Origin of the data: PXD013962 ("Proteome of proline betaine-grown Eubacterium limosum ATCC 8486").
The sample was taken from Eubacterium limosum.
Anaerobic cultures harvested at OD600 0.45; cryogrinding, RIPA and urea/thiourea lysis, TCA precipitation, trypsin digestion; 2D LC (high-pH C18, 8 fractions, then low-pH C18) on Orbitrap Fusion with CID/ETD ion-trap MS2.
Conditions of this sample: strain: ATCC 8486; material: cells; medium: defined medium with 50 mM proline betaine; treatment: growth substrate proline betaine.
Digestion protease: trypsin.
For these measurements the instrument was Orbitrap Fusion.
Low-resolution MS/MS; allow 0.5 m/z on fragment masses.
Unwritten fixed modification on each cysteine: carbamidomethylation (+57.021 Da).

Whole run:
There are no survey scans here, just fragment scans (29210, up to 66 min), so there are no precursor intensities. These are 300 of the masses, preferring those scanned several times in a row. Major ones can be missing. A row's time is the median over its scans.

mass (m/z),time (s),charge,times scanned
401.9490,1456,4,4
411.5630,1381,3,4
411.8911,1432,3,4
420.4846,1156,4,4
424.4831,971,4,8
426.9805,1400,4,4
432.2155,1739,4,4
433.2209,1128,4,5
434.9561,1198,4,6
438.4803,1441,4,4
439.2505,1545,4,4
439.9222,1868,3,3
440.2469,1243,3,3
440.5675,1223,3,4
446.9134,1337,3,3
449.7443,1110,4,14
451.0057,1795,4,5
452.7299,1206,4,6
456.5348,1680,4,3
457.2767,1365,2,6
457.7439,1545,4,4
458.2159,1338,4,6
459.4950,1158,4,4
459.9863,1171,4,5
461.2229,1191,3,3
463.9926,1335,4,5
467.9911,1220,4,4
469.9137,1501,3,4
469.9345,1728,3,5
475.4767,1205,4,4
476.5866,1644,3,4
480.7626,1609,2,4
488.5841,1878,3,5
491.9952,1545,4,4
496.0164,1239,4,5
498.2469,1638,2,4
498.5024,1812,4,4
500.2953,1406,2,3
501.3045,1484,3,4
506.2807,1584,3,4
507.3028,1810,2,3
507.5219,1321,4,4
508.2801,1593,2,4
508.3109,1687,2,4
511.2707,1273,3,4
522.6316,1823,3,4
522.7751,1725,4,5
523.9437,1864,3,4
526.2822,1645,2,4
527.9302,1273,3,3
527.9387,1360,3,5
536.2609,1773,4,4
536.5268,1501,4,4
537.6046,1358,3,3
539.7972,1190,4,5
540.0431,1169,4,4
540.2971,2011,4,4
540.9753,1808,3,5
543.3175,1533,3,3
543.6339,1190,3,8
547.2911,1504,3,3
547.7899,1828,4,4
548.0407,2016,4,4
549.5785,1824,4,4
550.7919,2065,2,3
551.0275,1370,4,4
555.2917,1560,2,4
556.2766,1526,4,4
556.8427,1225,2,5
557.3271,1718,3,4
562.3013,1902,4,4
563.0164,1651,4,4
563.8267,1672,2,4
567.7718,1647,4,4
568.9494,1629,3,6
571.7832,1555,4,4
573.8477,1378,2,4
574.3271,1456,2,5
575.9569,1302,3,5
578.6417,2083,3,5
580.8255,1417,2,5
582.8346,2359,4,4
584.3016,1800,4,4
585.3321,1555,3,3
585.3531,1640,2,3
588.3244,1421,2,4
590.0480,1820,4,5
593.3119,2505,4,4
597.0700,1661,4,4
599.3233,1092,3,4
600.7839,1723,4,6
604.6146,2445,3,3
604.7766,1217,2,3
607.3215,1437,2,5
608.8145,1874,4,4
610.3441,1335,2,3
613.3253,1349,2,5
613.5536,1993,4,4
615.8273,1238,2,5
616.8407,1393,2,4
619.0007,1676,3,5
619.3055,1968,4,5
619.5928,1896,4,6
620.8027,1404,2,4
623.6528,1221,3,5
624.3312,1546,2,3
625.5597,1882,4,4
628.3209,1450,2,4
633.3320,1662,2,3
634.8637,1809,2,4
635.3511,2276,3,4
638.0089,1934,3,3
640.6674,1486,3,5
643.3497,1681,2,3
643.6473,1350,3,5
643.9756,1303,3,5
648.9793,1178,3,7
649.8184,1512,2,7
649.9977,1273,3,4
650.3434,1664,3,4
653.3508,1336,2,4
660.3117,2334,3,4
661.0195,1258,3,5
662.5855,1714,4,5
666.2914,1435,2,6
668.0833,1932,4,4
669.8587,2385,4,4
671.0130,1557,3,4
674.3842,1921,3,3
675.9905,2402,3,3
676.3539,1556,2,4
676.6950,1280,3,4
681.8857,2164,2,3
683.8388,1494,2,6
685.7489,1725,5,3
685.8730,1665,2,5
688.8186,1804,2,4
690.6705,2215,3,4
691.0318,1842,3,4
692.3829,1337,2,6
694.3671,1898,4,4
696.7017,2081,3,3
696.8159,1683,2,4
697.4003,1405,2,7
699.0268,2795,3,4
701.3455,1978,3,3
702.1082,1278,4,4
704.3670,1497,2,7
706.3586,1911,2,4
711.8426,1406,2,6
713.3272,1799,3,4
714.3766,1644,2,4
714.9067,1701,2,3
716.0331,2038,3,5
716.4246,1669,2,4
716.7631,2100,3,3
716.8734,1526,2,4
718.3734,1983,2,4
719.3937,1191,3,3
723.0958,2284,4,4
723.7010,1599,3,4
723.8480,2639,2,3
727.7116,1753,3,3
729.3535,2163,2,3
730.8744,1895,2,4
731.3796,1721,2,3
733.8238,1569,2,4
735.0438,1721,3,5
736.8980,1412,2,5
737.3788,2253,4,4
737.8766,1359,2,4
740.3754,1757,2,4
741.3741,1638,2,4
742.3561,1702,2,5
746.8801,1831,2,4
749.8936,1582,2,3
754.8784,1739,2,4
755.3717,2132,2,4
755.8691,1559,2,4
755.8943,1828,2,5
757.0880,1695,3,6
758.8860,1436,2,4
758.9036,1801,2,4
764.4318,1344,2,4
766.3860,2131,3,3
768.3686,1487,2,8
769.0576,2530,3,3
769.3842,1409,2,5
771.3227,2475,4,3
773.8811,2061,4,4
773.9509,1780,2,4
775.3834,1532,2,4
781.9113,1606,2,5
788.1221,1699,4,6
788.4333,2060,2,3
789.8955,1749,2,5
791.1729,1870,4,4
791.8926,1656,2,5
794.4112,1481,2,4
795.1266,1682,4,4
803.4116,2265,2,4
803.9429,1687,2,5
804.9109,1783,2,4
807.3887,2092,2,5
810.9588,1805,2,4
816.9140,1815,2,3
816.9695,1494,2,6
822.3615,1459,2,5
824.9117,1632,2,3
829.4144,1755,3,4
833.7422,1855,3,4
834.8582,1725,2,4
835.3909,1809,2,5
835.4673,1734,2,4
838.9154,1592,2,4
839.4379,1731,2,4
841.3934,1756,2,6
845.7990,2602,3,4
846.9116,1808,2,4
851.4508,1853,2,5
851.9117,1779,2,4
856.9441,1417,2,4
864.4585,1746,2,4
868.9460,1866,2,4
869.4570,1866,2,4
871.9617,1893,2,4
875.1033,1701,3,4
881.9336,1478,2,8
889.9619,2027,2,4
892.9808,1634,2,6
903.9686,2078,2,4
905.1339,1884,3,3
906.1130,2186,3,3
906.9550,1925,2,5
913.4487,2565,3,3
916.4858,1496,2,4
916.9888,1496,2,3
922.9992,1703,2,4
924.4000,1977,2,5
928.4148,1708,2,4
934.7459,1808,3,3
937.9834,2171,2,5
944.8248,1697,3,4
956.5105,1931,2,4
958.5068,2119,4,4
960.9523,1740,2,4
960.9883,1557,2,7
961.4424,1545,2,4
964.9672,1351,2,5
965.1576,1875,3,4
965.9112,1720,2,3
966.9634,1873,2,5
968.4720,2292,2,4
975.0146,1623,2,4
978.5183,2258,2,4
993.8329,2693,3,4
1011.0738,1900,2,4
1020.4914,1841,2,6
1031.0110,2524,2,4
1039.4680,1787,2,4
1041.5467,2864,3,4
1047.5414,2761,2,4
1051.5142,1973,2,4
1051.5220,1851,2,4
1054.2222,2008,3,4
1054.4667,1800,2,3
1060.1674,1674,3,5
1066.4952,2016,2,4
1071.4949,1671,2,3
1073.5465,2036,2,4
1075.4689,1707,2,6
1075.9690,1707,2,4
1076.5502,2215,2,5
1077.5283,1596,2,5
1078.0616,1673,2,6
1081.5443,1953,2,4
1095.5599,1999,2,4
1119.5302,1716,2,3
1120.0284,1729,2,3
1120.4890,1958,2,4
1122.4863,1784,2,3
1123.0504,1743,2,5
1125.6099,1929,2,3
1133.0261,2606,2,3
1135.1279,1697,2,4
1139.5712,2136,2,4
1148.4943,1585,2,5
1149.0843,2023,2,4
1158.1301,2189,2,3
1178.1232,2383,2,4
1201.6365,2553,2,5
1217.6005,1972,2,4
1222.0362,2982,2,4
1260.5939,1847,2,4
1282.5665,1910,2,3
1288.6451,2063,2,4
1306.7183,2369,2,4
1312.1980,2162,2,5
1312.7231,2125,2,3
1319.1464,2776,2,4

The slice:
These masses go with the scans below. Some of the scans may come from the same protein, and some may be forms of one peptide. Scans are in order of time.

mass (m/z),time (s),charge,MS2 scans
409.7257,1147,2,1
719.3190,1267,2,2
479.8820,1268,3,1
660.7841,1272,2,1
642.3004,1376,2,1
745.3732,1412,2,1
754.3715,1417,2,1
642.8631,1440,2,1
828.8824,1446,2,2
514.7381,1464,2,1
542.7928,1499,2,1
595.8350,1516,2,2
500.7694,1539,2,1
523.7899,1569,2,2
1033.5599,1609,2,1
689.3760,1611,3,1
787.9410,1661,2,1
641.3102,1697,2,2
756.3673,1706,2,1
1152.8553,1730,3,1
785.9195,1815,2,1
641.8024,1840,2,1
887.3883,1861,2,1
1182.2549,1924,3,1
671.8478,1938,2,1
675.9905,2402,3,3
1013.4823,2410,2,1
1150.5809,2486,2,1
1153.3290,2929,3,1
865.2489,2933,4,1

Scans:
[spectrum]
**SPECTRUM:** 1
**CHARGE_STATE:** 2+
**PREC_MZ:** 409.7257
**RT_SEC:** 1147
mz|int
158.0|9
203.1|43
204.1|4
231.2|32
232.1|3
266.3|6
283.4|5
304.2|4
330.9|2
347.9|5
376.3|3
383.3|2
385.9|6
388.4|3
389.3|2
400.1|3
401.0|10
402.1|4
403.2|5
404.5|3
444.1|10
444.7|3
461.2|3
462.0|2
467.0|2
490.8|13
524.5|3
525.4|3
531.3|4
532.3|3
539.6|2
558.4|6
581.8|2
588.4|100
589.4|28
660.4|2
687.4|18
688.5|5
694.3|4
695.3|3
Best match: MVGEAIAK
P(correct): 99%
From: Large ribosomal subunit protein uL18 (rplR, A0AAC9W207)
Fragment matches: 203.1 is a2; 231.2 is b2; 401.0 is precursor-H2O++; 531.3 is y5; 588.4 is y6; 589.4 is y6 M+1; 687.4 is y7; 688.5 is y7 M+1

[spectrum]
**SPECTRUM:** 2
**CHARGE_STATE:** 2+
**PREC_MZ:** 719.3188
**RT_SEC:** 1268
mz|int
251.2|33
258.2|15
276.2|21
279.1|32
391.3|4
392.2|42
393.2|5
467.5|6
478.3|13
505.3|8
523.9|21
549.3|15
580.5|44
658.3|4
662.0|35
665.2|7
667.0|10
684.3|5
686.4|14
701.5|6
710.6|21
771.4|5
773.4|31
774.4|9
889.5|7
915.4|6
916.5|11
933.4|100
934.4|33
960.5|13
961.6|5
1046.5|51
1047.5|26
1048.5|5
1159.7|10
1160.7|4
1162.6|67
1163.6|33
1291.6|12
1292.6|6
Best match: DYLICSHASDEK
P(correct): 99%
From: Nicotinate-nucleotide--dimethylbenzimidazole phosphoribosyltransferase (cobT_1, A0A6N3EVX1)
Fragment matches: 251.2 is a2; 258.2 is y2-H2O; 276.2 is y2; 279.1 is b2; 391.3 is y3; 392.2 is b3; 393.2 is b3 M+1; 467.5 is y8++; 478.3 is y4; 505.3 is b4; 523.9 is y9++; 549.3 is y5; 580.5 is y10++; 662.0 is y11++; 665.2 is b5; 686.4 is y6; 710.6 is precursor-H2O++; 773.4 is y7; 774.4 is y7 M+1; 889.5 is b7; 915.4 is y8-H2O; 916.5 is y8-NH3; 933.4 is y8; 934.4 is y8 M+1; 960.5 is b8; 961.6 is b8 M+1; 1046.5 is y9; 1047.5 is b9; 1048.5 is b9 M+1; 1159.7 is y10; 1160.7 is y10 M+1; 1162.6 is b10; 1163.6 is b10 M+1; 1291.6 is b11; 1292.6 is b11 M+1

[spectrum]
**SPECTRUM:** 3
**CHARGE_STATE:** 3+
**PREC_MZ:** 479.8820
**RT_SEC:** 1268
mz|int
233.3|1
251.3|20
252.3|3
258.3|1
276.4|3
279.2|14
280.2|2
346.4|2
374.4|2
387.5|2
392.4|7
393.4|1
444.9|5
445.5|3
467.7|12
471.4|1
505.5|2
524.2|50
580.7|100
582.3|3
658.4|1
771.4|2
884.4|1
Same neutral mass as scan 2, in a different charge state and at about the same time. Shared peaks include that scan's b2, b3, b4, y2, y8++, y9++ and y10++.
Best match: DYLICSHASDEK
P(correct): 99%
From: Nicotinate-nucleotide--dimethylbenzimidazole phosphoribosyltransferase (cobT_1, A0A6N3EVX1)
Fragment matches: 251.3 is a2; 276.4 is y2; 279.2 is b2; 392.4 is b3; 393.4 is b3 M+1; 445.5 is b7++; 467.7 is y8++; 505.5 is b4; 524.2 is y9++; 580.7 is y10++

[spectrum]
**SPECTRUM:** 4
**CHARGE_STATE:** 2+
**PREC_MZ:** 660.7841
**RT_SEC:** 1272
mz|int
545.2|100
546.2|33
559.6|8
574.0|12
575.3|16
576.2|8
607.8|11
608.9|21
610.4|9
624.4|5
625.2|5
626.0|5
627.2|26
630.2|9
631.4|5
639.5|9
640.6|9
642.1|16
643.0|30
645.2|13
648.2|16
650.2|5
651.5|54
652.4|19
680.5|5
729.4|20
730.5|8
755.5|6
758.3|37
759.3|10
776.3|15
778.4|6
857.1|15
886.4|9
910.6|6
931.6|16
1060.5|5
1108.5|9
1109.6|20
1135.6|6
Best match: EMEN(deam)SALPDDAK
P(correct): 80%
From: UPF0182 protein B2M23_04895 (B2M23_04895, A0AAC9W2D0), if the peptide is right
Fragment matches: 545.2 is y5; 546.2 is y5 M+1; 575.3 is b5-NH3; 576.2 is b5-NH3 M+1; 645.2 is b6-H2O; 651.5 is precursor-H2O++; 729.4 is y7; 730.5 is y7 M+1; 758.3 is b7-H2O; 776.3 is b7; 931.6 is y9; 1060.5 is y10

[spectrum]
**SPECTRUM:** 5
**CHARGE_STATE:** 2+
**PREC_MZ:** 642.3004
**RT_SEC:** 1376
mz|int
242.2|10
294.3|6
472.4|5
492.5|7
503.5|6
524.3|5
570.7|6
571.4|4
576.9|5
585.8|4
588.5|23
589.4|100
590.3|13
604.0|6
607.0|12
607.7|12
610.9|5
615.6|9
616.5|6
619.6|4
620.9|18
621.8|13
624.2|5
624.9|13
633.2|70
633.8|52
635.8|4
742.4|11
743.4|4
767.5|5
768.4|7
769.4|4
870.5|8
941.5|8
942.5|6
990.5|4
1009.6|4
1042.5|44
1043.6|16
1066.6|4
Best match: IQTAQSMDDFK
P(correct): 99%
From: UPF0182 protein B2M23_04895 (B2M23_04895, A0AAC9W2D0)
Fragment matches: 242.2 is b2; 294.3 is y2; 524.3 is y4; 585.8 is y10++; 633.2 is precursor-H2O++; 742.4 is y6; 870.5 is y7; 941.5 is y8; 942.5 is y8 M+1; 990.5 is b9; 1042.5 is y9; 1043.6 is y9 M+1

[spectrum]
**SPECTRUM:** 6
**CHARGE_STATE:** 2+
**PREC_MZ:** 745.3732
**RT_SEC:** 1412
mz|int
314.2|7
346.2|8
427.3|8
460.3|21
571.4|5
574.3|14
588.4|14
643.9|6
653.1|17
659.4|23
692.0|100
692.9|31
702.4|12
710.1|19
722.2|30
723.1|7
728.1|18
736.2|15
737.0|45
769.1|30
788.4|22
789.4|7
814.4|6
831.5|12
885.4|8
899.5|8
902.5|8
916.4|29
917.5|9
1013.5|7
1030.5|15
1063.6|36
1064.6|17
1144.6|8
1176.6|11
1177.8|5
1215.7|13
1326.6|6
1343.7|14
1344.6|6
Best match: ANQLFQEAQNAQK
P(correct): 99%
From: UPF0182 protein B2M23_04895 (B2M23_04895, A0AAC9W2D0)
Fragment matches: 314.2 is b3; 346.2 is y3; 427.3 is b4; 460.3 is y4; 571.4 is y5-NH3; 574.3 is b5; 588.4 is y5; 643.9 is y11-H2O++; 653.1 is y11++; 659.4 is y6; 702.4 is b6; 710.1 is y12++; 736.2 is precursor-H2O++; 788.4 is y7; 789.4 is y7 M+1; 814.4 is b7-NH3; 831.5 is b7; 885.4 is b8-NH3; 899.5 is y8-NH3; 902.5 is b8; 916.4 is y8; 917.5 is y8 M+1; 1013.5 is b9-NH3; 1030.5 is b9; 1063.6 is y9; 1064.6 is y9 M+1; 1144.6 is b10; 1176.6 is y10; 1177.8 is y10 M+1; 1215.7 is b11; 1326.6 is b12-NH3; 1343.7 is b12; 1344.6 is b12 M+1

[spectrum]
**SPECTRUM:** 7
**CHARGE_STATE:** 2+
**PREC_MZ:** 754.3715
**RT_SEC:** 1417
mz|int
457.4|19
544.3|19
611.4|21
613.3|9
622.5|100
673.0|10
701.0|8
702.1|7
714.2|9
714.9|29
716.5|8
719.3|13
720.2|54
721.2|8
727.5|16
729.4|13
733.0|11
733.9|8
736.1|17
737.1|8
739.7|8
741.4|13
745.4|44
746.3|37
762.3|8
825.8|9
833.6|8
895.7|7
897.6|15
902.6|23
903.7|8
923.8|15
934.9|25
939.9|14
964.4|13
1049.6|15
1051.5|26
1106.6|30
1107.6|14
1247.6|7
Best match: YTHGFGVAMSPVNK
P(correct): 99%
From: UPF0182 protein B2M23_04895 (B2M23_04895, A0AAC9W2D0)
Fragment matches: 457.4 is y4; 544.3 is y5; 613.3 is y12-H2O++; 622.5 is y12++; 673.0 is y13++; 729.4 is y7-NH3; 745.4 is precursor-H2O++; 762.3 is b7; 833.6 is b8; 902.6 is y9; 903.7 is y9 M+1; 964.4 is b9; 1049.6 is y10; 1051.5 is b10; 1106.6 is y11; 1107.6 is y11 M+1; 1247.6 is b12

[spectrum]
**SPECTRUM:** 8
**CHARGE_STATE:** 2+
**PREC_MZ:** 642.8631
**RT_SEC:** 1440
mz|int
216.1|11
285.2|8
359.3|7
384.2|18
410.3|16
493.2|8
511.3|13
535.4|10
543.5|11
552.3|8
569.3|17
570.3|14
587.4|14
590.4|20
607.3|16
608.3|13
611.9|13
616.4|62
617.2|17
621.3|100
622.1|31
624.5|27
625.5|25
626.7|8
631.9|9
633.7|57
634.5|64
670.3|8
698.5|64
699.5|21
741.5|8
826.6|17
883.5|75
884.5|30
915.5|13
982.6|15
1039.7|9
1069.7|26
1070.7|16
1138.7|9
Best match: TNSVGQPELIVK
P(correct): 99%
From: UPF0182 protein B2M23_04895 (B2M23_04895, A0AAC9W2D0)
Fragment matches: 216.1 is b2; 285.2 is b3-H2O; 359.3 is y3; 384.2 is b4-H2O; 535.4 is y10++; 569.3 is b6-H2O; 587.4 is b6; 633.7 is precursor-H2O++; 698.5 is y6; 699.5 is y6 M+1; 826.6 is y7; 883.5 is y8; 884.5 is y8 M+1; 982.6 is y9; 1039.7 is b10; 1069.7 is y10; 1070.7 is y10 M+1; 1138.7 is b11

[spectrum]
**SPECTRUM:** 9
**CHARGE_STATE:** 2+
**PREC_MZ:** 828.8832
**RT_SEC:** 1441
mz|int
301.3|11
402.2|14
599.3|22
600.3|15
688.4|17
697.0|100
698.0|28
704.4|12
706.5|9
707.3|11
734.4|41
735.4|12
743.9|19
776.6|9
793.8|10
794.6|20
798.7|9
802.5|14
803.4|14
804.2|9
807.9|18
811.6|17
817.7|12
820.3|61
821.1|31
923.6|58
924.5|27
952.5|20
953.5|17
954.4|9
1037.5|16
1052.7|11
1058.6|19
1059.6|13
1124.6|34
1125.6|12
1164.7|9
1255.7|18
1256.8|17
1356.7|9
Best match: TYHMSNPQVFYNR
P(correct): 99%
From: UPF0182 protein B2M23_04895 (B2M23_04895, A0AAC9W2D0)
Fragment matches: 402.2 is b3; 599.3 is y4; 697.0 is y11++; 734.4 is b6; 735.4 is b6 M+1; 820.3 is precursor-H2O++; 923.6 is y7; 924.5 is y7 M+1; 1037.5 is y8; 1058.6 is b9; 1059.6 is b9 M+1; 1124.6 is y9; 1125.6 is y9 M+1; 1255.7 is y10; 1256.8 is y10 M+1

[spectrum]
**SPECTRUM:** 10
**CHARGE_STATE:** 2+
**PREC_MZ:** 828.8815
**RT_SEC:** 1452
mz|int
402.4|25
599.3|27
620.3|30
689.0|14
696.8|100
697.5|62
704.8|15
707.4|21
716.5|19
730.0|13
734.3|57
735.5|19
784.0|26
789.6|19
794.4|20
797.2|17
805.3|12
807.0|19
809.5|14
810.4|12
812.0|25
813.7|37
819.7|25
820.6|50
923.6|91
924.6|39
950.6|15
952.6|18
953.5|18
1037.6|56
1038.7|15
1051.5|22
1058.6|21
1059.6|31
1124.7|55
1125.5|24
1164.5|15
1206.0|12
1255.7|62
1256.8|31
Same precursor as scan 9 and at about the same time. Shared peaks include scan 9's b6, b9, y4, y7, y8, y9, y10 and y11++.
Best match: TYHMSNPQVFYNR
P(correct): 99%
From: UPF0182 protein B2M23_04895 (B2M23_04895, A0AAC9W2D0)
Fragment matches: 402.4 is b3; 599.3 is y4; 620.3 is b5; 696.8 is y11++; 716.5 is b6-H2O; 734.3 is b6; 735.5 is b6 M+1; 809.5 is y6-NH3; 923.6 is y7; 924.6 is y7 M+1; 1037.6 is y8; 1038.7 is y8 M+1; 1058.6 is b9; 1124.7 is y9; 1255.7 is y10; 1256.8 is y10 M+1

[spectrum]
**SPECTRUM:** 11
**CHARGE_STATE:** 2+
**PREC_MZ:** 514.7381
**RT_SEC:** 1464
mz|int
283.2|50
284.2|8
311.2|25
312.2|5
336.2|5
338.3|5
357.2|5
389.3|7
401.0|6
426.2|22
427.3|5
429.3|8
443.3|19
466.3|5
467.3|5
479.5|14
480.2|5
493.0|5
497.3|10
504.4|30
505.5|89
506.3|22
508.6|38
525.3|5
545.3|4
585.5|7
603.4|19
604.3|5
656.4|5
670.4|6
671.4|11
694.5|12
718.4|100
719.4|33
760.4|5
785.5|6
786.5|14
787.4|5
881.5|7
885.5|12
Best match: FYDVDVDR
P(correct): 99%
From: UPF0182 protein B2M23_04895 (B2M23_04895, A0AAC9W2D0)
Fragment matches: 283.2 is a2; 311.2 is b2; 389.3 is y3; 426.2 is b3; 427.3 is b3 M+1; 497.3 is a4; 504.4 is y4; 505.5 is precursor-H2O++; 525.3 is b4; 603.4 is y5; 604.3 is y5 M+1; 718.4 is y6; 719.4 is y6 M+1; 881.5 is y7

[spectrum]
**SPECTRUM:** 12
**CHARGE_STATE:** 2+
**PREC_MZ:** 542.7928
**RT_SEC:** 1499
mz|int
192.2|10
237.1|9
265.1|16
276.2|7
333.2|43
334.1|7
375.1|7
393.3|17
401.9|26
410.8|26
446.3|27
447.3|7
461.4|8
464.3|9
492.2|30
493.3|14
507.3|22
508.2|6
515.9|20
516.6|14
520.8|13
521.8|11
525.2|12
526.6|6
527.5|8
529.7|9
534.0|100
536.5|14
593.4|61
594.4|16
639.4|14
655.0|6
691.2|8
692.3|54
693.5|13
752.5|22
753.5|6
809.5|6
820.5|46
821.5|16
Best match: YTQVFLGTR
P(correct): 99%
From: UPF0182 protein B2M23_04895 (B2M23_04895, A0AAC9W2D0)
Fragment matches: 237.1 is a2; 265.1 is b2; 276.2 is y2; 333.2 is y3; 375.1 is b3-H2O; 393.3 is b3; 401.9 is y7-H2O++; 410.8 is y7++; 446.3 is y4; 447.3 is y4 M+1; 461.4 is y8++; 492.2 is b4; 534.0 is precursor-H2O++; 593.4 is y5; 594.4 is y5 M+1; 639.4 is b5; 692.3 is y6; 693.5 is y6 M+1; 752.5 is b6; 753.5 is b6 M+1; 809.5 is b7; 820.5 is y7; 821.5 is y7 M+1

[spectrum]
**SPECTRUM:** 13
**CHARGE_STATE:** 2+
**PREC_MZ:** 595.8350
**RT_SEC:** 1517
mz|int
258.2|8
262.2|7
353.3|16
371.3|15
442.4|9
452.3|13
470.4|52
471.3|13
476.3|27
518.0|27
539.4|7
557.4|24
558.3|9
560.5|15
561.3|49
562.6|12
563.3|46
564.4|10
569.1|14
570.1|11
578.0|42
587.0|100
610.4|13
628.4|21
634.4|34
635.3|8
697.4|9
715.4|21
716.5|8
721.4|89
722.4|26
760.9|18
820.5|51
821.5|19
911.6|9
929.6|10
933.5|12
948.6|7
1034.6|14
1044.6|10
Best match: GVTLVSASTLDK
P(correct): 99%
From: Large ribosomal subunit protein uL18 (rplR, A0AAC9W207)
Fragment matches: 258.2 is b3; 262.2 is y2; 353.3 is b4-H2O; 371.3 is b4; 442.4 is a5; 452.3 is b5-H2O; 470.4 is b5; 471.3 is b5 M+1; 476.3 is y4; 518.0 is y10++; 539.4 is b6-H2O; 557.4 is b6; 558.3 is b6 M+1; 563.3 is y5; 564.4 is y5 M+1; 587.0 is precursor-H2O++; 610.4 is b7-H2O; 628.4 is b7; 634.4 is y6; 635.3 is y6 M+1; 697.4 is b8-H2O; 715.4 is b8; 716.5 is b8 M+1; 721.4 is y7; 722.4 is y7 M+1; 820.5 is y8; 821.5 is y8 M+1; 911.6 is b10-H2O; 929.6 is b10; 933.5 is y9; 1034.6 is y10; 1044.6 is b11

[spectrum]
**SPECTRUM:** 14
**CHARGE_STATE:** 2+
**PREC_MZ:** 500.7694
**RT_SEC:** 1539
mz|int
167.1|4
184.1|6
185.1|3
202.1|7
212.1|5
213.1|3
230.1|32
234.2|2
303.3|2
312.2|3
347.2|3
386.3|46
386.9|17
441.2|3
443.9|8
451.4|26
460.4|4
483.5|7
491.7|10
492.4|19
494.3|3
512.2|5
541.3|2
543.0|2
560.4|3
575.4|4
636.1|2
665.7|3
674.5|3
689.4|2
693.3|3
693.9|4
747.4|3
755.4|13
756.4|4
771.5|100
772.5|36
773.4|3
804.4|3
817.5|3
Best match: NDPVDILSK
P(correct): 99%
From: Nicotinate-nucleotide--dimethylbenzimidazole phosphoribosyltransferase (cobT_1, A0A6N3EVX1)
Fragment matches: 202.1 is a2; 212.1 is b2-H2O; 230.1 is b2; 234.2 is y2; 347.2 is y3; 386.3 is y7++; 443.9 is y8++; 460.4 is y4; 491.7 is precursor-H2O++; 541.3 is b5; 575.4 is y5; 674.5 is y6; 771.5 is y7; 772.5 is y7 M+1

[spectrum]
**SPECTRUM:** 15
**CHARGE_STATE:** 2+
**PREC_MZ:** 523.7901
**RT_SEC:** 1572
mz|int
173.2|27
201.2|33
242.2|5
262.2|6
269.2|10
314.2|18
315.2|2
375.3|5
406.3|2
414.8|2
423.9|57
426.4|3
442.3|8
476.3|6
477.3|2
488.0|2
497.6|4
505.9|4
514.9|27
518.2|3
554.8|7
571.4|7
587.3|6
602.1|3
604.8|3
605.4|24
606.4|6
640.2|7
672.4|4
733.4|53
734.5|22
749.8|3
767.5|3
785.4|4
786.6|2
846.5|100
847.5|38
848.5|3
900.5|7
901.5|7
Best match: SLLQETLDK
P(correct): 99%
From: Nicotinate-nucleotide--dimethylbenzimidazole phosphoribosyltransferase (cobT_1, A0A6N3EVX1)
Fragment matches: 173.2 is a2; 201.2 is b2; 262.2 is y2; 314.2 is b3; 375.3 is y3; 423.9 is y7++; 442.3 is b4; 476.3 is y4; 477.3 is y4 M+1; 514.9 is precursor-H2O++; 571.4 is b5; 587.3 is y5-H2O; 605.4 is y5; 606.4 is y5 M+1; 672.4 is b6; 733.4 is y6; 734.5 is y6 M+1; 767.5 is b7-H2O; 785.4 is b7; 786.6 is b7 M+1; 846.5 is y7; 847.5 is y7 M+1; 900.5 is b8

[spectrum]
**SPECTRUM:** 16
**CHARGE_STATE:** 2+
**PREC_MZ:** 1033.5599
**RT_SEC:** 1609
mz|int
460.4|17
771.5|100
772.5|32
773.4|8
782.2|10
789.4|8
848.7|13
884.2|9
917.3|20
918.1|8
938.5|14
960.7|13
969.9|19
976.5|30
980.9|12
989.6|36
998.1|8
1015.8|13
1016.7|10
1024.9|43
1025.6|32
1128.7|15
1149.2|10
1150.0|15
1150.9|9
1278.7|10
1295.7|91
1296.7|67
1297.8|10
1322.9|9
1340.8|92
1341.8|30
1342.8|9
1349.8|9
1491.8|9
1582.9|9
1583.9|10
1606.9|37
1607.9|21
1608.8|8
Compared with scan 14, this peptide measures about 1065.58 Da heavier. Shared peaks include that scan's y4 and y7. Shifted by that mass, divided by the ion's charge: that scan's b2 to 1295.7 (b12 here), b5 to 1606.9 (b15 here), y8++ to 976.5 (y18++ here).
Best match: DAIALNKPDKNDPVDILSK
P(correct): 99%
From: Nicotinate-nucleotide--dimethylbenzimidazole phosphoribosyltransferase (cobT_1, A0A6N3EVX1)
Fragment matches: 460.4 is y4; 771.5 is y7; 772.5 is y7 M+1; 848.7 is y15++; 884.2 is y16++; 917.3 is b17++; 938.5 is b9; 960.7 is b18++; 976.5 is y18++; 1024.9 is precursor-H2O++; 1128.7 is y10; 1278.7 is b12-NH3; 1295.7 is b12; 1296.7 is b12 M+1; 1340.8 is y12; 1341.8 is y12 M+1; 1491.8 is b14; 1582.9 is y14; 1583.9 is y14 M+1; 1606.9 is b15; 1607.9 is b15 M+1

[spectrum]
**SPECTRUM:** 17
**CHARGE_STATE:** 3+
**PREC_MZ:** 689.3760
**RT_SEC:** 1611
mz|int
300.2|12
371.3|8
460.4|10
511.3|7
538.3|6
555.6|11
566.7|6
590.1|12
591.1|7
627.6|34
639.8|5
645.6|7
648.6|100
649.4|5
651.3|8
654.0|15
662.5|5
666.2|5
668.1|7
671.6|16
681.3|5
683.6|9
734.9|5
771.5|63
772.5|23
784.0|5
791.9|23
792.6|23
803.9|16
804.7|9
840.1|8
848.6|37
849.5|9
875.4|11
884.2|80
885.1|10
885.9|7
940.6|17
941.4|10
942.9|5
The same neutral mass as scan 16, at another charge and at about the same time. The peaks in common include that scan's y4, y7, y15++ and y16++.
Best match: DAIALNKPDKNDPVDILSK
P(correct): 90%
From: Nicotinate-nucleotide--dimethylbenzimidazole phosphoribosyltransferase (cobT_1, A0A6N3EVX1)
Fragment matches: 300.2 is b3; 371.3 is b4; 460.4 is y4; 590.1 is y16+++; 627.6 is y17+++; 648.6 is b12++; 651.3 is y18+++; 683.6 is precursor-H2O+++; 734.9 is y13++; 771.5 is y7; 772.5 is y7 M+1; 791.9 is y14++; 803.9 is b15++; 848.6 is y15++; 884.2 is y16++; 940.6 is y17++

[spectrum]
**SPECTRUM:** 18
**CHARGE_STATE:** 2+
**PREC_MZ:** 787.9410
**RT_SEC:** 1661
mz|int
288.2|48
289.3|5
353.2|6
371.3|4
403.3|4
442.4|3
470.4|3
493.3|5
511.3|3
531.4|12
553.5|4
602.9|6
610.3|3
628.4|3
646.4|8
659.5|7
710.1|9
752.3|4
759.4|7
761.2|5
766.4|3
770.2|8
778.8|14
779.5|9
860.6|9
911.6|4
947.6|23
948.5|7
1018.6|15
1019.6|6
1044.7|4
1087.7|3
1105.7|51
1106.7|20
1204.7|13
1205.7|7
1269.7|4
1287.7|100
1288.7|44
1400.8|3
Relative to scan 13, this peptide measures about 384.21 Da heavier. The peaks in common include that scan's b4, b5 and b11. Moved by the same mass: scan 13's y2 to 646.4 (y5 here), y4 to 860.6 (y7 here), y5 to 947.6 (y8 here), y6 to 1018.6 (y9 here), y7 to 1105.7 (y10 here).
Best match: GVTLVSASTLDKDLR
P(correct): 99%
From: Large ribosomal subunit protein uL18 (rplR, A0AAC9W207)
Fragment matches: 288.2 is y2; 353.2 is b4-H2O; 371.3 is b4; 403.3 is y3; 442.4 is a5; 470.4 is b5; 531.4 is y4; 553.5 is y10++; 602.9 is y11++; 610.3 is b7-H2O; 646.4 is y5; 659.5 is y12++; 710.1 is y13++; 759.4 is y6; 778.8 is precursor-H2O++; 860.6 is y7; 911.6 is b10-H2O; 947.6 is y8; 948.5 is y8 M+1; 1018.6 is y9; 1019.6 is y9 M+1; 1044.7 is b11; 1087.7 is y10-H2O; 1105.7 is y10; 1106.7 is y10 M+1; 1204.7 is y11; 1205.7 is y11 M+1; 1269.7 is b13-H2O; 1287.7 is b13; 1288.7 is b13 M+1

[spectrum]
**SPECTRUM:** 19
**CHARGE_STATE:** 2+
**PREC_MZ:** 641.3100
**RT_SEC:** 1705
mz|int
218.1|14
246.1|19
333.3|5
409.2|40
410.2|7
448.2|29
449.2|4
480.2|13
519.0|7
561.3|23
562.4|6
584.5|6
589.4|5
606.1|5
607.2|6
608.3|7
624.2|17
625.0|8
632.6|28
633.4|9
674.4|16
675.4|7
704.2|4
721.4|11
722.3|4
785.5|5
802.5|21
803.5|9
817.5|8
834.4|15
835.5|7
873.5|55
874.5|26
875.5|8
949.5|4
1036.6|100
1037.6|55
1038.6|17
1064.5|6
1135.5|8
Best match: NMYAQIIDDAK
P(correct): 99%
From: Large ribosomal subunit protein uL18 (rplR, A0AAC9W207)
Fragment matches: 218.1 is a2 or y2; 246.1 is b2; 333.3 is y3; 409.2 is b3; 410.2 is b3 M+1; 448.2 is y4; 449.2 is y4 M+1; 480.2 is b4; 519.0 is y9++; 561.3 is y5; 562.4 is y5 M+1; 584.5 is y10++; 608.3 is b5; 632.6 is precursor-H2O++; 674.4 is y6; 675.4 is y6 M+1; 704.2 is b6-NH3; 721.4 is b6; 722.3 is b6 M+1; 785.5 is y7-NH3; 802.5 is y7; 803.5 is y7 M+1; 817.5 is b7-NH3; 834.4 is b7; 835.5 is b7 M+1; 873.5 is y8; 874.5 is y8 M+1; 949.5 is b8; 1036.6 is y9; 1037.6 is y9 M+1; 1064.5 is b9; 1135.5 is b10

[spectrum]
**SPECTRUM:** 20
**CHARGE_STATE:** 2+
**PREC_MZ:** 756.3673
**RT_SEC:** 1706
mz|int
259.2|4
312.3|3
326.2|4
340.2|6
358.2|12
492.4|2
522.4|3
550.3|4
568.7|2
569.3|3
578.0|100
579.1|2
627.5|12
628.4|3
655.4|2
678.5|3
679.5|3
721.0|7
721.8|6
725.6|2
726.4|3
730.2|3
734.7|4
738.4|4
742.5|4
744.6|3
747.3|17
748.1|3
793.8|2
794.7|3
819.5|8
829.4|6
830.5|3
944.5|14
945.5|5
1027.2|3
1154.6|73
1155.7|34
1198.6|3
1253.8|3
Best match: EEVPIDSSYTIMK
P(correct): 99%
From: UPF0182 protein B2M23_04895 (B2M23_04895, A0AAC9W2D0)
Fragment matches: 259.2 is b2; 340.2 is b3-H2O; 358.2 is b3; 492.4 is y4; 550.3 is b5-H2O; 578.0 is y10++; 627.5 is y11++; 655.4 is y5; 742.5 is y6; 747.3 is precursor-H2O++; 944.5 is y8; 945.5 is y8 M+1; 1154.6 is y10; 1155.7 is y10 M+1; 1253.8 is y11

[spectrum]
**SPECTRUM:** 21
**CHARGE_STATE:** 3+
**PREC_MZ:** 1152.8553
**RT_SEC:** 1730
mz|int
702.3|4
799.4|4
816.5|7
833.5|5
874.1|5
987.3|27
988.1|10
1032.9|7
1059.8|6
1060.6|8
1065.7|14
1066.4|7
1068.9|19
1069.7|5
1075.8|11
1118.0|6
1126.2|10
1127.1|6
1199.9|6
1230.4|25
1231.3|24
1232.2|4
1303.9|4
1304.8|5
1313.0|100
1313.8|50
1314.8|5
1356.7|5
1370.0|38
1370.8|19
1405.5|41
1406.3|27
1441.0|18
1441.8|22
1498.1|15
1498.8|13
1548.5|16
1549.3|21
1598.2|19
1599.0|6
Best match: YVVTNAANPEFDYPEGDDNKETYYEGTGGIK
P(correct): 90%
From: UPF0182 protein B2M23_04895 (B2M23_04895, A0AAC9W2D0)
Fragment matches: 702.3 is b7-NH3; 816.5 is b8-NH3; 833.5 is b8; 874.1 is y16++; 987.3 is y18++ or y9; 1065.7 is y29+++; 1068.9 is y19++; 1126.2 is y20++; 1199.9 is y21++; 1313.0 is y23++; 1370.0 is y24++; 1405.5 is y25++; 1441.0 is y26++; 1441.8 is y13-H2O; 1498.1 is y27++; 1548.5 is y28++

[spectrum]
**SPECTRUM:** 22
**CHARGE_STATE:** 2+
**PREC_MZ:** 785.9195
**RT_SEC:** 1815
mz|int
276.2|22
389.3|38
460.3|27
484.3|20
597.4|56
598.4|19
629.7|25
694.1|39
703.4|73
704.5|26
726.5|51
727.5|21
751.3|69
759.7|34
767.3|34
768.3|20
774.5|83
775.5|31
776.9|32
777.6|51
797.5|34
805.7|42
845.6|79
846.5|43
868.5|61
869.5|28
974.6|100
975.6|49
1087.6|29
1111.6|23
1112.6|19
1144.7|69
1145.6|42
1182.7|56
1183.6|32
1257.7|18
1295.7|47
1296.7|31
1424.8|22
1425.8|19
Best match: ALEIGIEAANEAIEK
P(correct): 99%
From: Nicotinate-nucleotide--dimethylbenzimidazole phosphoribosyltransferase (cobT_1, A0A6N3EVX1)
Fragment matches: 276.2 is y2; 389.3 is y3; 460.3 is y4; 484.3 is b5; 597.4 is b6; 598.4 is b6 M+1; 629.7 is y12++; 694.1 is y13++; 703.4 is y6; 704.5 is y6 M+1; 726.5 is b7; 727.5 is b7 M+1; 774.5 is y7; 775.5 is y7 M+1; 776.9 is precursor-H2O++; 797.5 is b8; 845.6 is y8; 846.5 is y8 M+1; 868.5 is b9; 869.5 is b9 M+1; 974.6 is y9; 975.6 is y9 M+1; 1087.6 is y10; 1111.6 is b11; 1112.6 is b11 M+1; 1144.7 is y11; 1145.6 is y11 M+1; 1182.7 is b12; 1183.6 is b12 M+1; 1257.7 is y12; 1295.7 is b13; 1296.7 is b13 M+1; 1424.8 is b14; 1425.8 is b14 M+1

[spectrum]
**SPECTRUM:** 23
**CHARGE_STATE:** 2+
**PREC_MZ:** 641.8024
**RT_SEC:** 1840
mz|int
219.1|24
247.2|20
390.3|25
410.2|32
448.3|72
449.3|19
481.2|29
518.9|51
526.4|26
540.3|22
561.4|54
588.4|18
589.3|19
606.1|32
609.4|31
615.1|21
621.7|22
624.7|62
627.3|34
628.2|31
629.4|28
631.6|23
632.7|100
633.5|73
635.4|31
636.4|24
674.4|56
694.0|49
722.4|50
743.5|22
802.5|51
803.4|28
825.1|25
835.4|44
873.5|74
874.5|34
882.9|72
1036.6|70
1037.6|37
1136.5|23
Compared with scan 19, the neutral mass is about 0.98 Da heavier. Shared peaks include that scan's y4, y5, y6, y7, y8, y9 and y9++.
Best match: N(deam)MYAQIIDDAK
P(correct): 98%
From: Large ribosomal subunit protein uL18 (rplR, A0AAC9W207)
Fragment matches: 219.1 is a2; 247.2 is b2; 410.2 is b3; 448.3 is y4; 449.3 is y4 M+1; 481.2 is b4; 518.9 is y9++; 561.4 is y5; 609.4 is b5; 632.7 is precursor-H2O++; 674.4 is y6; 722.4 is b6; 802.5 is y7; 803.4 is y7 M+1; 835.4 is b7; 873.5 is y8; 874.5 is y8 M+1; 1036.6 is y9; 1037.6 is y9 M+1; 1136.5 is b10

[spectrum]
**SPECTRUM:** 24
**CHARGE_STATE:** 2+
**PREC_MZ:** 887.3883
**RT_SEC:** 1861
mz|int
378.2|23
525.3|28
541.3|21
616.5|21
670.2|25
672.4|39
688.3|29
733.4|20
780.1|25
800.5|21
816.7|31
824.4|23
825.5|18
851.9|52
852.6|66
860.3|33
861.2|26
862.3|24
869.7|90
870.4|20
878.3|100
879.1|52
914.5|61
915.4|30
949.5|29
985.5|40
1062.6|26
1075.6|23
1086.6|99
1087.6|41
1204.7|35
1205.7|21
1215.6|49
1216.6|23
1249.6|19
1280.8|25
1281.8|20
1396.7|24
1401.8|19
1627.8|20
Best match: EDQWETANQFFGSSK
P(correct): 99%
From: UPF0182 protein B2M23_04895 (B2M23_04895, A0AAC9W2D0)
Fragment matches: 378.2 is y4; 525.3 is y5; 541.3 is b4-H2O; 670.2 is b5-H2O; 672.4 is y6; 688.3 is b5; 800.5 is y7; 860.3 is b7; 878.3 is precursor-H2O++; 914.5 is y8; 915.4 is y8 M+1; 985.5 is y9; 1086.6 is y10; 1087.6 is y10 M+1; 1215.6 is y11; 1216.6 is y11 M+1; 1249.6 is b10; 1396.7 is b11; 1401.8 is y12; 1627.8 is b14 or y14-NH3

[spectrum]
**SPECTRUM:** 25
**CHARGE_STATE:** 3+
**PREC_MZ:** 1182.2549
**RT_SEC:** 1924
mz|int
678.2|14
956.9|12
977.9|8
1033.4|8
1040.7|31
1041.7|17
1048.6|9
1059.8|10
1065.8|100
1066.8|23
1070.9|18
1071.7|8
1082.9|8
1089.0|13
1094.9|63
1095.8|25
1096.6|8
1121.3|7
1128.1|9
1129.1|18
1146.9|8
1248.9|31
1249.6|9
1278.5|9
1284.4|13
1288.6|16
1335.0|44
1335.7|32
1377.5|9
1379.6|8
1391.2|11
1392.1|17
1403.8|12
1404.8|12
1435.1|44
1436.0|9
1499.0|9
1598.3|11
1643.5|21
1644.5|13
Best match: DFSPTQSITAQDIQENEATISNIPINDQKPTK via the M+1 peak
P(correct): 75%
From: UPF0182 protein B2M23_04895 (B2M23_04895, A0AAC9W2D0), if the peptide is right
Fragment matches: 956.9 is y26+++; 1033.4 is y28+++; 1040.7 is y9; 1041.7 is y9 M+1; 1048.6 is b10; 1065.8 is y29+++; 1070.9 is y19++; 1094.9 is y30+++; 1248.9 is y22++; 1249.6 is y11-H2O; 1284.4 is y23++; 1335.0 is y24++; 1391.2 is y25++; 1404.8 is b13; 1435.1 is y26++; 1499.0 is y27++; 1598.3 is y29++

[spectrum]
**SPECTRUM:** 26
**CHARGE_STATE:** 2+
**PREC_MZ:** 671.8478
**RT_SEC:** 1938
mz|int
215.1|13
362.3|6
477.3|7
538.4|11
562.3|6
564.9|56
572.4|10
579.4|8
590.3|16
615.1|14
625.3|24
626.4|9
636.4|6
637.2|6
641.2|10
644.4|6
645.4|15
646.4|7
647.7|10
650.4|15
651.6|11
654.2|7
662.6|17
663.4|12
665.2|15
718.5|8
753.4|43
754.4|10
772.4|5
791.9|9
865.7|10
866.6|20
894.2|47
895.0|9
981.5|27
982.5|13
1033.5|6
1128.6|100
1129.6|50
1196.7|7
Best match: TLFDIQSDIYK
P(correct): 99%
From: UPF0182 protein B2M23_04895 (B2M23_04895, A0AAC9W2D0)
Fragment matches: 215.1 is b2; 362.3 is b3; 477.3 is b4; 538.4 is y4; 562.3 is a5; 564.9 is y9++; 572.4 is b5-H2O; 590.3 is b5; 625.3 is y5; 626.4 is y5 M+1; 662.6 is precursor-H2O++; 718.5 is b6; 753.4 is y6; 754.4 is y6 M+1; 866.6 is y7; 981.5 is y8; 982.5 is y8 M+1; 1033.5 is b9; 1128.6 is y9; 1129.6 is y9 M+1; 1196.7 is b10

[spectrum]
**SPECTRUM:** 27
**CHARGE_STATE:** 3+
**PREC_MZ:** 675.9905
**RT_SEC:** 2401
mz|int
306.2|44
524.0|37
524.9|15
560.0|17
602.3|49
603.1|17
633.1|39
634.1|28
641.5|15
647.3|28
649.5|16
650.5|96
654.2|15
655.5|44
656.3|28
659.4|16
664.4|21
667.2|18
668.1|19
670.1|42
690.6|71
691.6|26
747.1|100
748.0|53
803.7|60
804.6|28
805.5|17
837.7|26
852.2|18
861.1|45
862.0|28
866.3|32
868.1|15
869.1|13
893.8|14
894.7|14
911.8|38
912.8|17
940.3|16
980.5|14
Best match: FGSELLDFAPFLHMDMR
P(correct): 99%
From: Nicotinate-nucleotide--dimethylbenzimidazole phosphoribosyltransferase (cobT_1, A0A6N3EVX1)
Fragment matches: 306.2 is y2; 524.0 is y8++; 633.1 is y10++; 647.3 is b6; 670.1 is precursor-H2O+++; 690.6 is y11++; 747.1 is y12++; 803.7 is y13++ or b14++; 852.2 is b15-H2O++; 861.1 is b15++; 868.1 is y14++; 911.8 is y15++; 940.3 is y16++; 980.5 is b9

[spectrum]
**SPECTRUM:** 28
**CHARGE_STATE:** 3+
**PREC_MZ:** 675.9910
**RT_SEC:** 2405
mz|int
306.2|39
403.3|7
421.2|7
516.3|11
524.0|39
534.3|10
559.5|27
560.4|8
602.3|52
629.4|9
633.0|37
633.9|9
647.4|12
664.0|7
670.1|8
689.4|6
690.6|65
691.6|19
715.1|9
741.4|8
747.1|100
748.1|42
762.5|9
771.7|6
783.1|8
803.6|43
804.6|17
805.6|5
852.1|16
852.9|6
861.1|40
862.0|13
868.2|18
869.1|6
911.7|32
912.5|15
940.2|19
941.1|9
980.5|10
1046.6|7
Same precursor as scan 27 and at about the same time. The peaks in common include scan 27's y2, y8++, y10++, y11++, y12++, y14++, y15++ and y16++.
Best match: FGSELLDFAPFLHMDMR
P(correct): 99%
From: Nicotinate-nucleotide--dimethylbenzimidazole phosphoribosyltransferase (cobT_1, A0A6N3EVX1)
Fragment matches: 306.2 is y2; 516.3 is b5-H2O; 524.0 is y8++; 534.3 is b5; 559.5 is y9++; 629.4 is b6-H2O; 633.0 is y10++; 647.4 is b6; 689.4 is y5; 690.6 is y11++; 747.1 is y12++; 762.5 is b7; 803.6 is y13++ or b14++; 852.1 is b15-H2O++; 861.1 is b15++; 868.2 is y14++; 911.7 is y15++; 940.2 is y16++; 980.5 is b9; 1046.6 is y8

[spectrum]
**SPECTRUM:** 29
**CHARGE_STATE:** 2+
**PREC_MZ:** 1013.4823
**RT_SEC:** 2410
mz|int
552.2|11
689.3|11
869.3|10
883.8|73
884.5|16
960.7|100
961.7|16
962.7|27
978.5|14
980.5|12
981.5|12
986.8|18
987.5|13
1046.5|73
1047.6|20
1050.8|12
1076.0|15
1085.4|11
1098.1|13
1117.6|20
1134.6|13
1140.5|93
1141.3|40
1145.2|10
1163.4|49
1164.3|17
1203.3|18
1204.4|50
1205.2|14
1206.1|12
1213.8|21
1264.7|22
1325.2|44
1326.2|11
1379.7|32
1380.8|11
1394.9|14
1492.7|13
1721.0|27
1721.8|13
Same neutral mass as scan 28, in a different charge state and at about the same time. Recurring here: that scan's b9, y5 and y8.
Best match: FGSELLDFAPFLHMDMR
P(correct): 99%
From: Nicotinate-nucleotide--dimethylbenzimidazole phosphoribosyltransferase (cobT_1, A0A6N3EVX1)
Fragment matches: 552.2 is y4; 689.3 is y5; 980.5 is b9; 1046.5 is y8; 1047.6 is y8 M+1; 1117.6 is y9; 1264.7 is y10; 1379.7 is y11; 1380.8 is y11 M+1; 1492.7 is y12; 1721.0 is b15

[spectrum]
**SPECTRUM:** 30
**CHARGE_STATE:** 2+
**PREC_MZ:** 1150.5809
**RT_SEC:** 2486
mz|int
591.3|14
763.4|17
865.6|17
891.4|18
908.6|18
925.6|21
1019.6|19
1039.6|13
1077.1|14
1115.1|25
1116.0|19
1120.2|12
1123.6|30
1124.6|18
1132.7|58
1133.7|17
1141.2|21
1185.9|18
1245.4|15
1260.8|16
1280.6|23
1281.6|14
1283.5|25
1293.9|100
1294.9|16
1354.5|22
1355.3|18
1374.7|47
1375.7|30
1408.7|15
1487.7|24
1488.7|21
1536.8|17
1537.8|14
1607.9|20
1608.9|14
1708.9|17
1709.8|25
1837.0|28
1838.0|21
Best match: LNELQDVLNQLQQATGASQTQ via the M+1 peak
P(correct): 99%
From: UPF0182 protein B2M23_04895 (B2M23_04895, A0AAC9W2D0)
Fragment matches: 591.3 is y6; 763.4 is y8; 891.4 is y9; 908.6 is b8-NH3; 925.6 is b8; 1019.6 is y10; 1039.6 is b9; 1132.7 is y11; 1133.7 is y11 M+1; 1141.2 is precursor-H2O++; 1260.8 is y12; 1280.6 is b11; 1281.6 is b11 M+1; 1374.7 is y13; 1375.7 is y13 M+1; 1408.7 is b12; 1487.7 is y14; 1488.7 is y14 M+1; 1536.8 is b13; 1537.8 is b13 M+1; 1607.9 is b14; 1608.9 is b14 M+1; 1708.9 is b15; 1837.0 is b17; 1838.0 is b17 M+1

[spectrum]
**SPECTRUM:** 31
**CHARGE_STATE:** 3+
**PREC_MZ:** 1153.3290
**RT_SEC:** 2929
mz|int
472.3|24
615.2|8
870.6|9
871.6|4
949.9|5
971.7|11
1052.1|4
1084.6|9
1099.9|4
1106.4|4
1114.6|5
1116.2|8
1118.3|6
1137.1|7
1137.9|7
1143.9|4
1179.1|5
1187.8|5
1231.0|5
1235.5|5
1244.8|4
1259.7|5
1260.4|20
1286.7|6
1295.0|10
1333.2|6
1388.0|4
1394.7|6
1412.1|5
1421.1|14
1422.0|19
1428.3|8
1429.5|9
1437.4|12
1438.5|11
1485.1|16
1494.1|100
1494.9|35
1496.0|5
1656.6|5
Best match: IDILLKPVGSLGVLENIAEQLSAITGEVIPDIK
P(correct): 90%
From: Nicotinate-nucleotide--dimethylbenzimidazole phosphoribosyltransferase (cobT_1, A0A6N3EVX1)
Fragment matches: 472.3 is y4; 870.6 is y8; 871.6 is y8 M+1; 971.7 is y9; 1052.1 is b20++; 1084.6 is y10; 1099.9 is b21-H2O++; 1137.9 is y11-H2O; 1187.8 is b23++; 1235.5 is b24-H2O++; 1295.0 is b25++; 1333.2 is y26++; 1388.0 is b27++; 1428.3 is b28-H2O++; 1485.1 is b29-H2O++; 1494.1 is b29++; 1656.6 is b32++

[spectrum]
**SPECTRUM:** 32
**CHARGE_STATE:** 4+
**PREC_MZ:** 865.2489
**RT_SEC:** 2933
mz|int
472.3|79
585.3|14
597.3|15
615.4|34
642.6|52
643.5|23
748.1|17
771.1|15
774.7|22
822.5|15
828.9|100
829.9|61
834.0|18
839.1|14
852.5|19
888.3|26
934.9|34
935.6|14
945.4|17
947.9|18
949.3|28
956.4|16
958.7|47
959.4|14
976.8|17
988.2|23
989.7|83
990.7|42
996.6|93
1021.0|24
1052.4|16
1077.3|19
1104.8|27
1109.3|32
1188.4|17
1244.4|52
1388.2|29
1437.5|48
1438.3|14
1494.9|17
The same neutral mass as scan 31, in a different charge state and at about the same time. The peaks in common include that scan's b20++, b27++ and y4.
Best match: IDILLKPVGSLGVLENIAEQLSAITGEVIPDIK
P(correct): 90%
From: Nicotinate-nucleotide--dimethylbenzimidazole phosphoribosyltransferase (cobT_1, A0A6N3EVX1)
Fragment matches: 472.3 is y4; 585.3 is y5; 774.7 is b15++; 822.5 is b16-H2O++; 852.5 is y8-H2O; 888.3 is b17++; 956.4 is y18++; 988.2 is b19++; 1021.0 is y19++; 1052.4 is b20++; 1077.3 is y20++; 1244.4 is b24++; 1388.2 is b27++; 1437.5 is b28++

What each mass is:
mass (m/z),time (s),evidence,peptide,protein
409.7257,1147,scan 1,MVGEAIAK,rplR
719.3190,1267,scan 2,DYLICSHASDEK,Nicotinate-nucleotide--dimethylbenzimidazole phosphoribosyltransferase (A0A6N3EVX1)
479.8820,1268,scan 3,DYLICSHASDEK,Nicotinate-nucleotide--dimethylbenzimidazole phosphoribosyltransferase (A0A6N3EVX1)
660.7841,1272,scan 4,EMEN(deam)SALPDDAK (uncertain),"UPF0182 protein B2M23_04895 (A0AAC9W2D0), if the peptide is right"
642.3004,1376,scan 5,IQTAQSMDDFK,UPF0182 protein B2M23_04895 (A0AAC9W2D0)
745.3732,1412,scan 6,ANQLFQEAQNAQK,UPF0182 protein B2M23_04895 (A0AAC9W2D0)
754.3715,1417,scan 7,YTHGFGVAMSPVNK,UPF0182 protein B2M23_04895 (A0AAC9W2D0)
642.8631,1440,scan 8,TNSVGQPELIVK,UPF0182 protein B2M23_04895 (A0AAC9W2D0)
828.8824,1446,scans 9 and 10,TYHMSNPQVFYNR,UPF0182 protein B2M23_04895 (A0AAC9W2D0)
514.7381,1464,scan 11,FYDVDVDR,UPF0182 protein B2M23_04895 (A0AAC9W2D0)
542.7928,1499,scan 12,YTQVFLGTR,UPF0182 protein B2M23_04895 (A0AAC9W2D0)
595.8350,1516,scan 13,GVTLVSASTLDK,rplR
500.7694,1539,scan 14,NDPVDILSK,Nicotinate-nucleotide--dimethylbenzimidazole phosphoribosyltransferase (A0A6N3EVX1)
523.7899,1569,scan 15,SLLQETLDK,Nicotinate-nucleotide--dimethylbenzimidazole phosphoribosyltransferase (A0A6N3EVX1)
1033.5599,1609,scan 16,DAIALNKPDKNDPVDILSK,Nicotinate-nucleotide--dimethylbenzimidazole phosphoribosyltransferase (A0A6N3EVX1)
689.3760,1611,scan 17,DAIALNKPDKNDPVDILSK,Nicotinate-nucleotide--dimethylbenzimidazole phosphoribosyltransferase (A0A6N3EVX1)
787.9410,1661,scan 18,GVTLVSASTLDKDLR,rplR
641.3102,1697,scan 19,NMYAQIIDDAK,rplR
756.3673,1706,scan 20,EEVPIDSSYTIMK,UPF0182 protein B2M23_04895 (A0AAC9W2D0)
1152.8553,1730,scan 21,YVVTNAANPEFDYPEGDDNKETYYEGTGGIK,UPF0182 protein B2M23_04895 (A0AAC9W2D0)
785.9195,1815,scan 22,ALEIGIEAANEAIEK,Nicotinate-nucleotide--dimethylbenzimidazole phosphoribosyltransferase (A0A6N3EVX1)
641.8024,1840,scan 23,N(deam)MYAQIIDDAK,rplR
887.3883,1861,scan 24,EDQWETANQFFGSSK,UPF0182 protein B2M23_04895 (A0AAC9W2D0)
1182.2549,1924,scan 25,DFSPTQSITAQDIQENEATISNIPINDQKPTK via the M+1 peak (uncertain),"UPF0182 protein B2M23_04895 (A0AAC9W2D0), if the peptide is right"
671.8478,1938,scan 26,TLFDIQSDIYK,UPF0182 protein B2M23_04895 (A0AAC9W2D0)
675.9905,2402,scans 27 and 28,FGSELLDFAPFLHMDMR,Nicotinate-nucleotide--dimethylbenzimidazole phosphoribosyltransferase (A0A6N3EVX1)
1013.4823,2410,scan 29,FGSELLDFAPFLHMDMR,Nicotinate-nucleotide--dimethylbenzimidazole phosphoribosyltransferase (A0A6N3EVX1)
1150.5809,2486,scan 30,LNELQDVLNQLQQATGASQTQ via the M+1 peak,UPF0182 protein B2M23_04895 (A0AAC9W2D0)
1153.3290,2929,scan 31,IDILLKPVGSLGVLENIAEQLSAITGEVIPDIK,Nicotinate-nucleotide--dimethylbenzimidazole phosphoribosyltransferase (A0A6N3EVX1)
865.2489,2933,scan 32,IDILLKPVGSLGVLENIAEQLSAITGEVIPDIK,Nicotinate-nucleotide--dimethylbenzimidazole phosphoribosyltransferase (A0A6N3EVX1)

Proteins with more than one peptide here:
- Scans 1, 13, 18, 19 and 23: 4 peptides of Large ribosomal subunit protein uL18 (rplR, A0AAC9W207). These scans cover residues 39-64 and 78-85 of its 122 residues.
- Scans 2, 3, 14, 15, 16, 17, 22, 27, 28, 29, 31 and 32: 7 peptides of Nicotinate-nucleotide--dimethylbenzimidazole phosphoribosyltransferase (cobT_1, A0A6N3EVX1). These scans cover residues 2-10, 26-58, 152-166, 220-238, 284-295 and 299-315 of its 350 residues.
- Scans 5, 6, 7, 8, 9, 10, 11, 12, 20, 21, 24, 26 and 30: 12 peptides of UPF0182 protein B2M23_04895 (B2M23_04895, A0AAC9W2D0). These scans cover residues 183-193, 386-393, 400-408, 429-454, 481-511, 657-708, 881-893 and 904-924 of its 924 residues. Scans 4 and 25 may belong here too.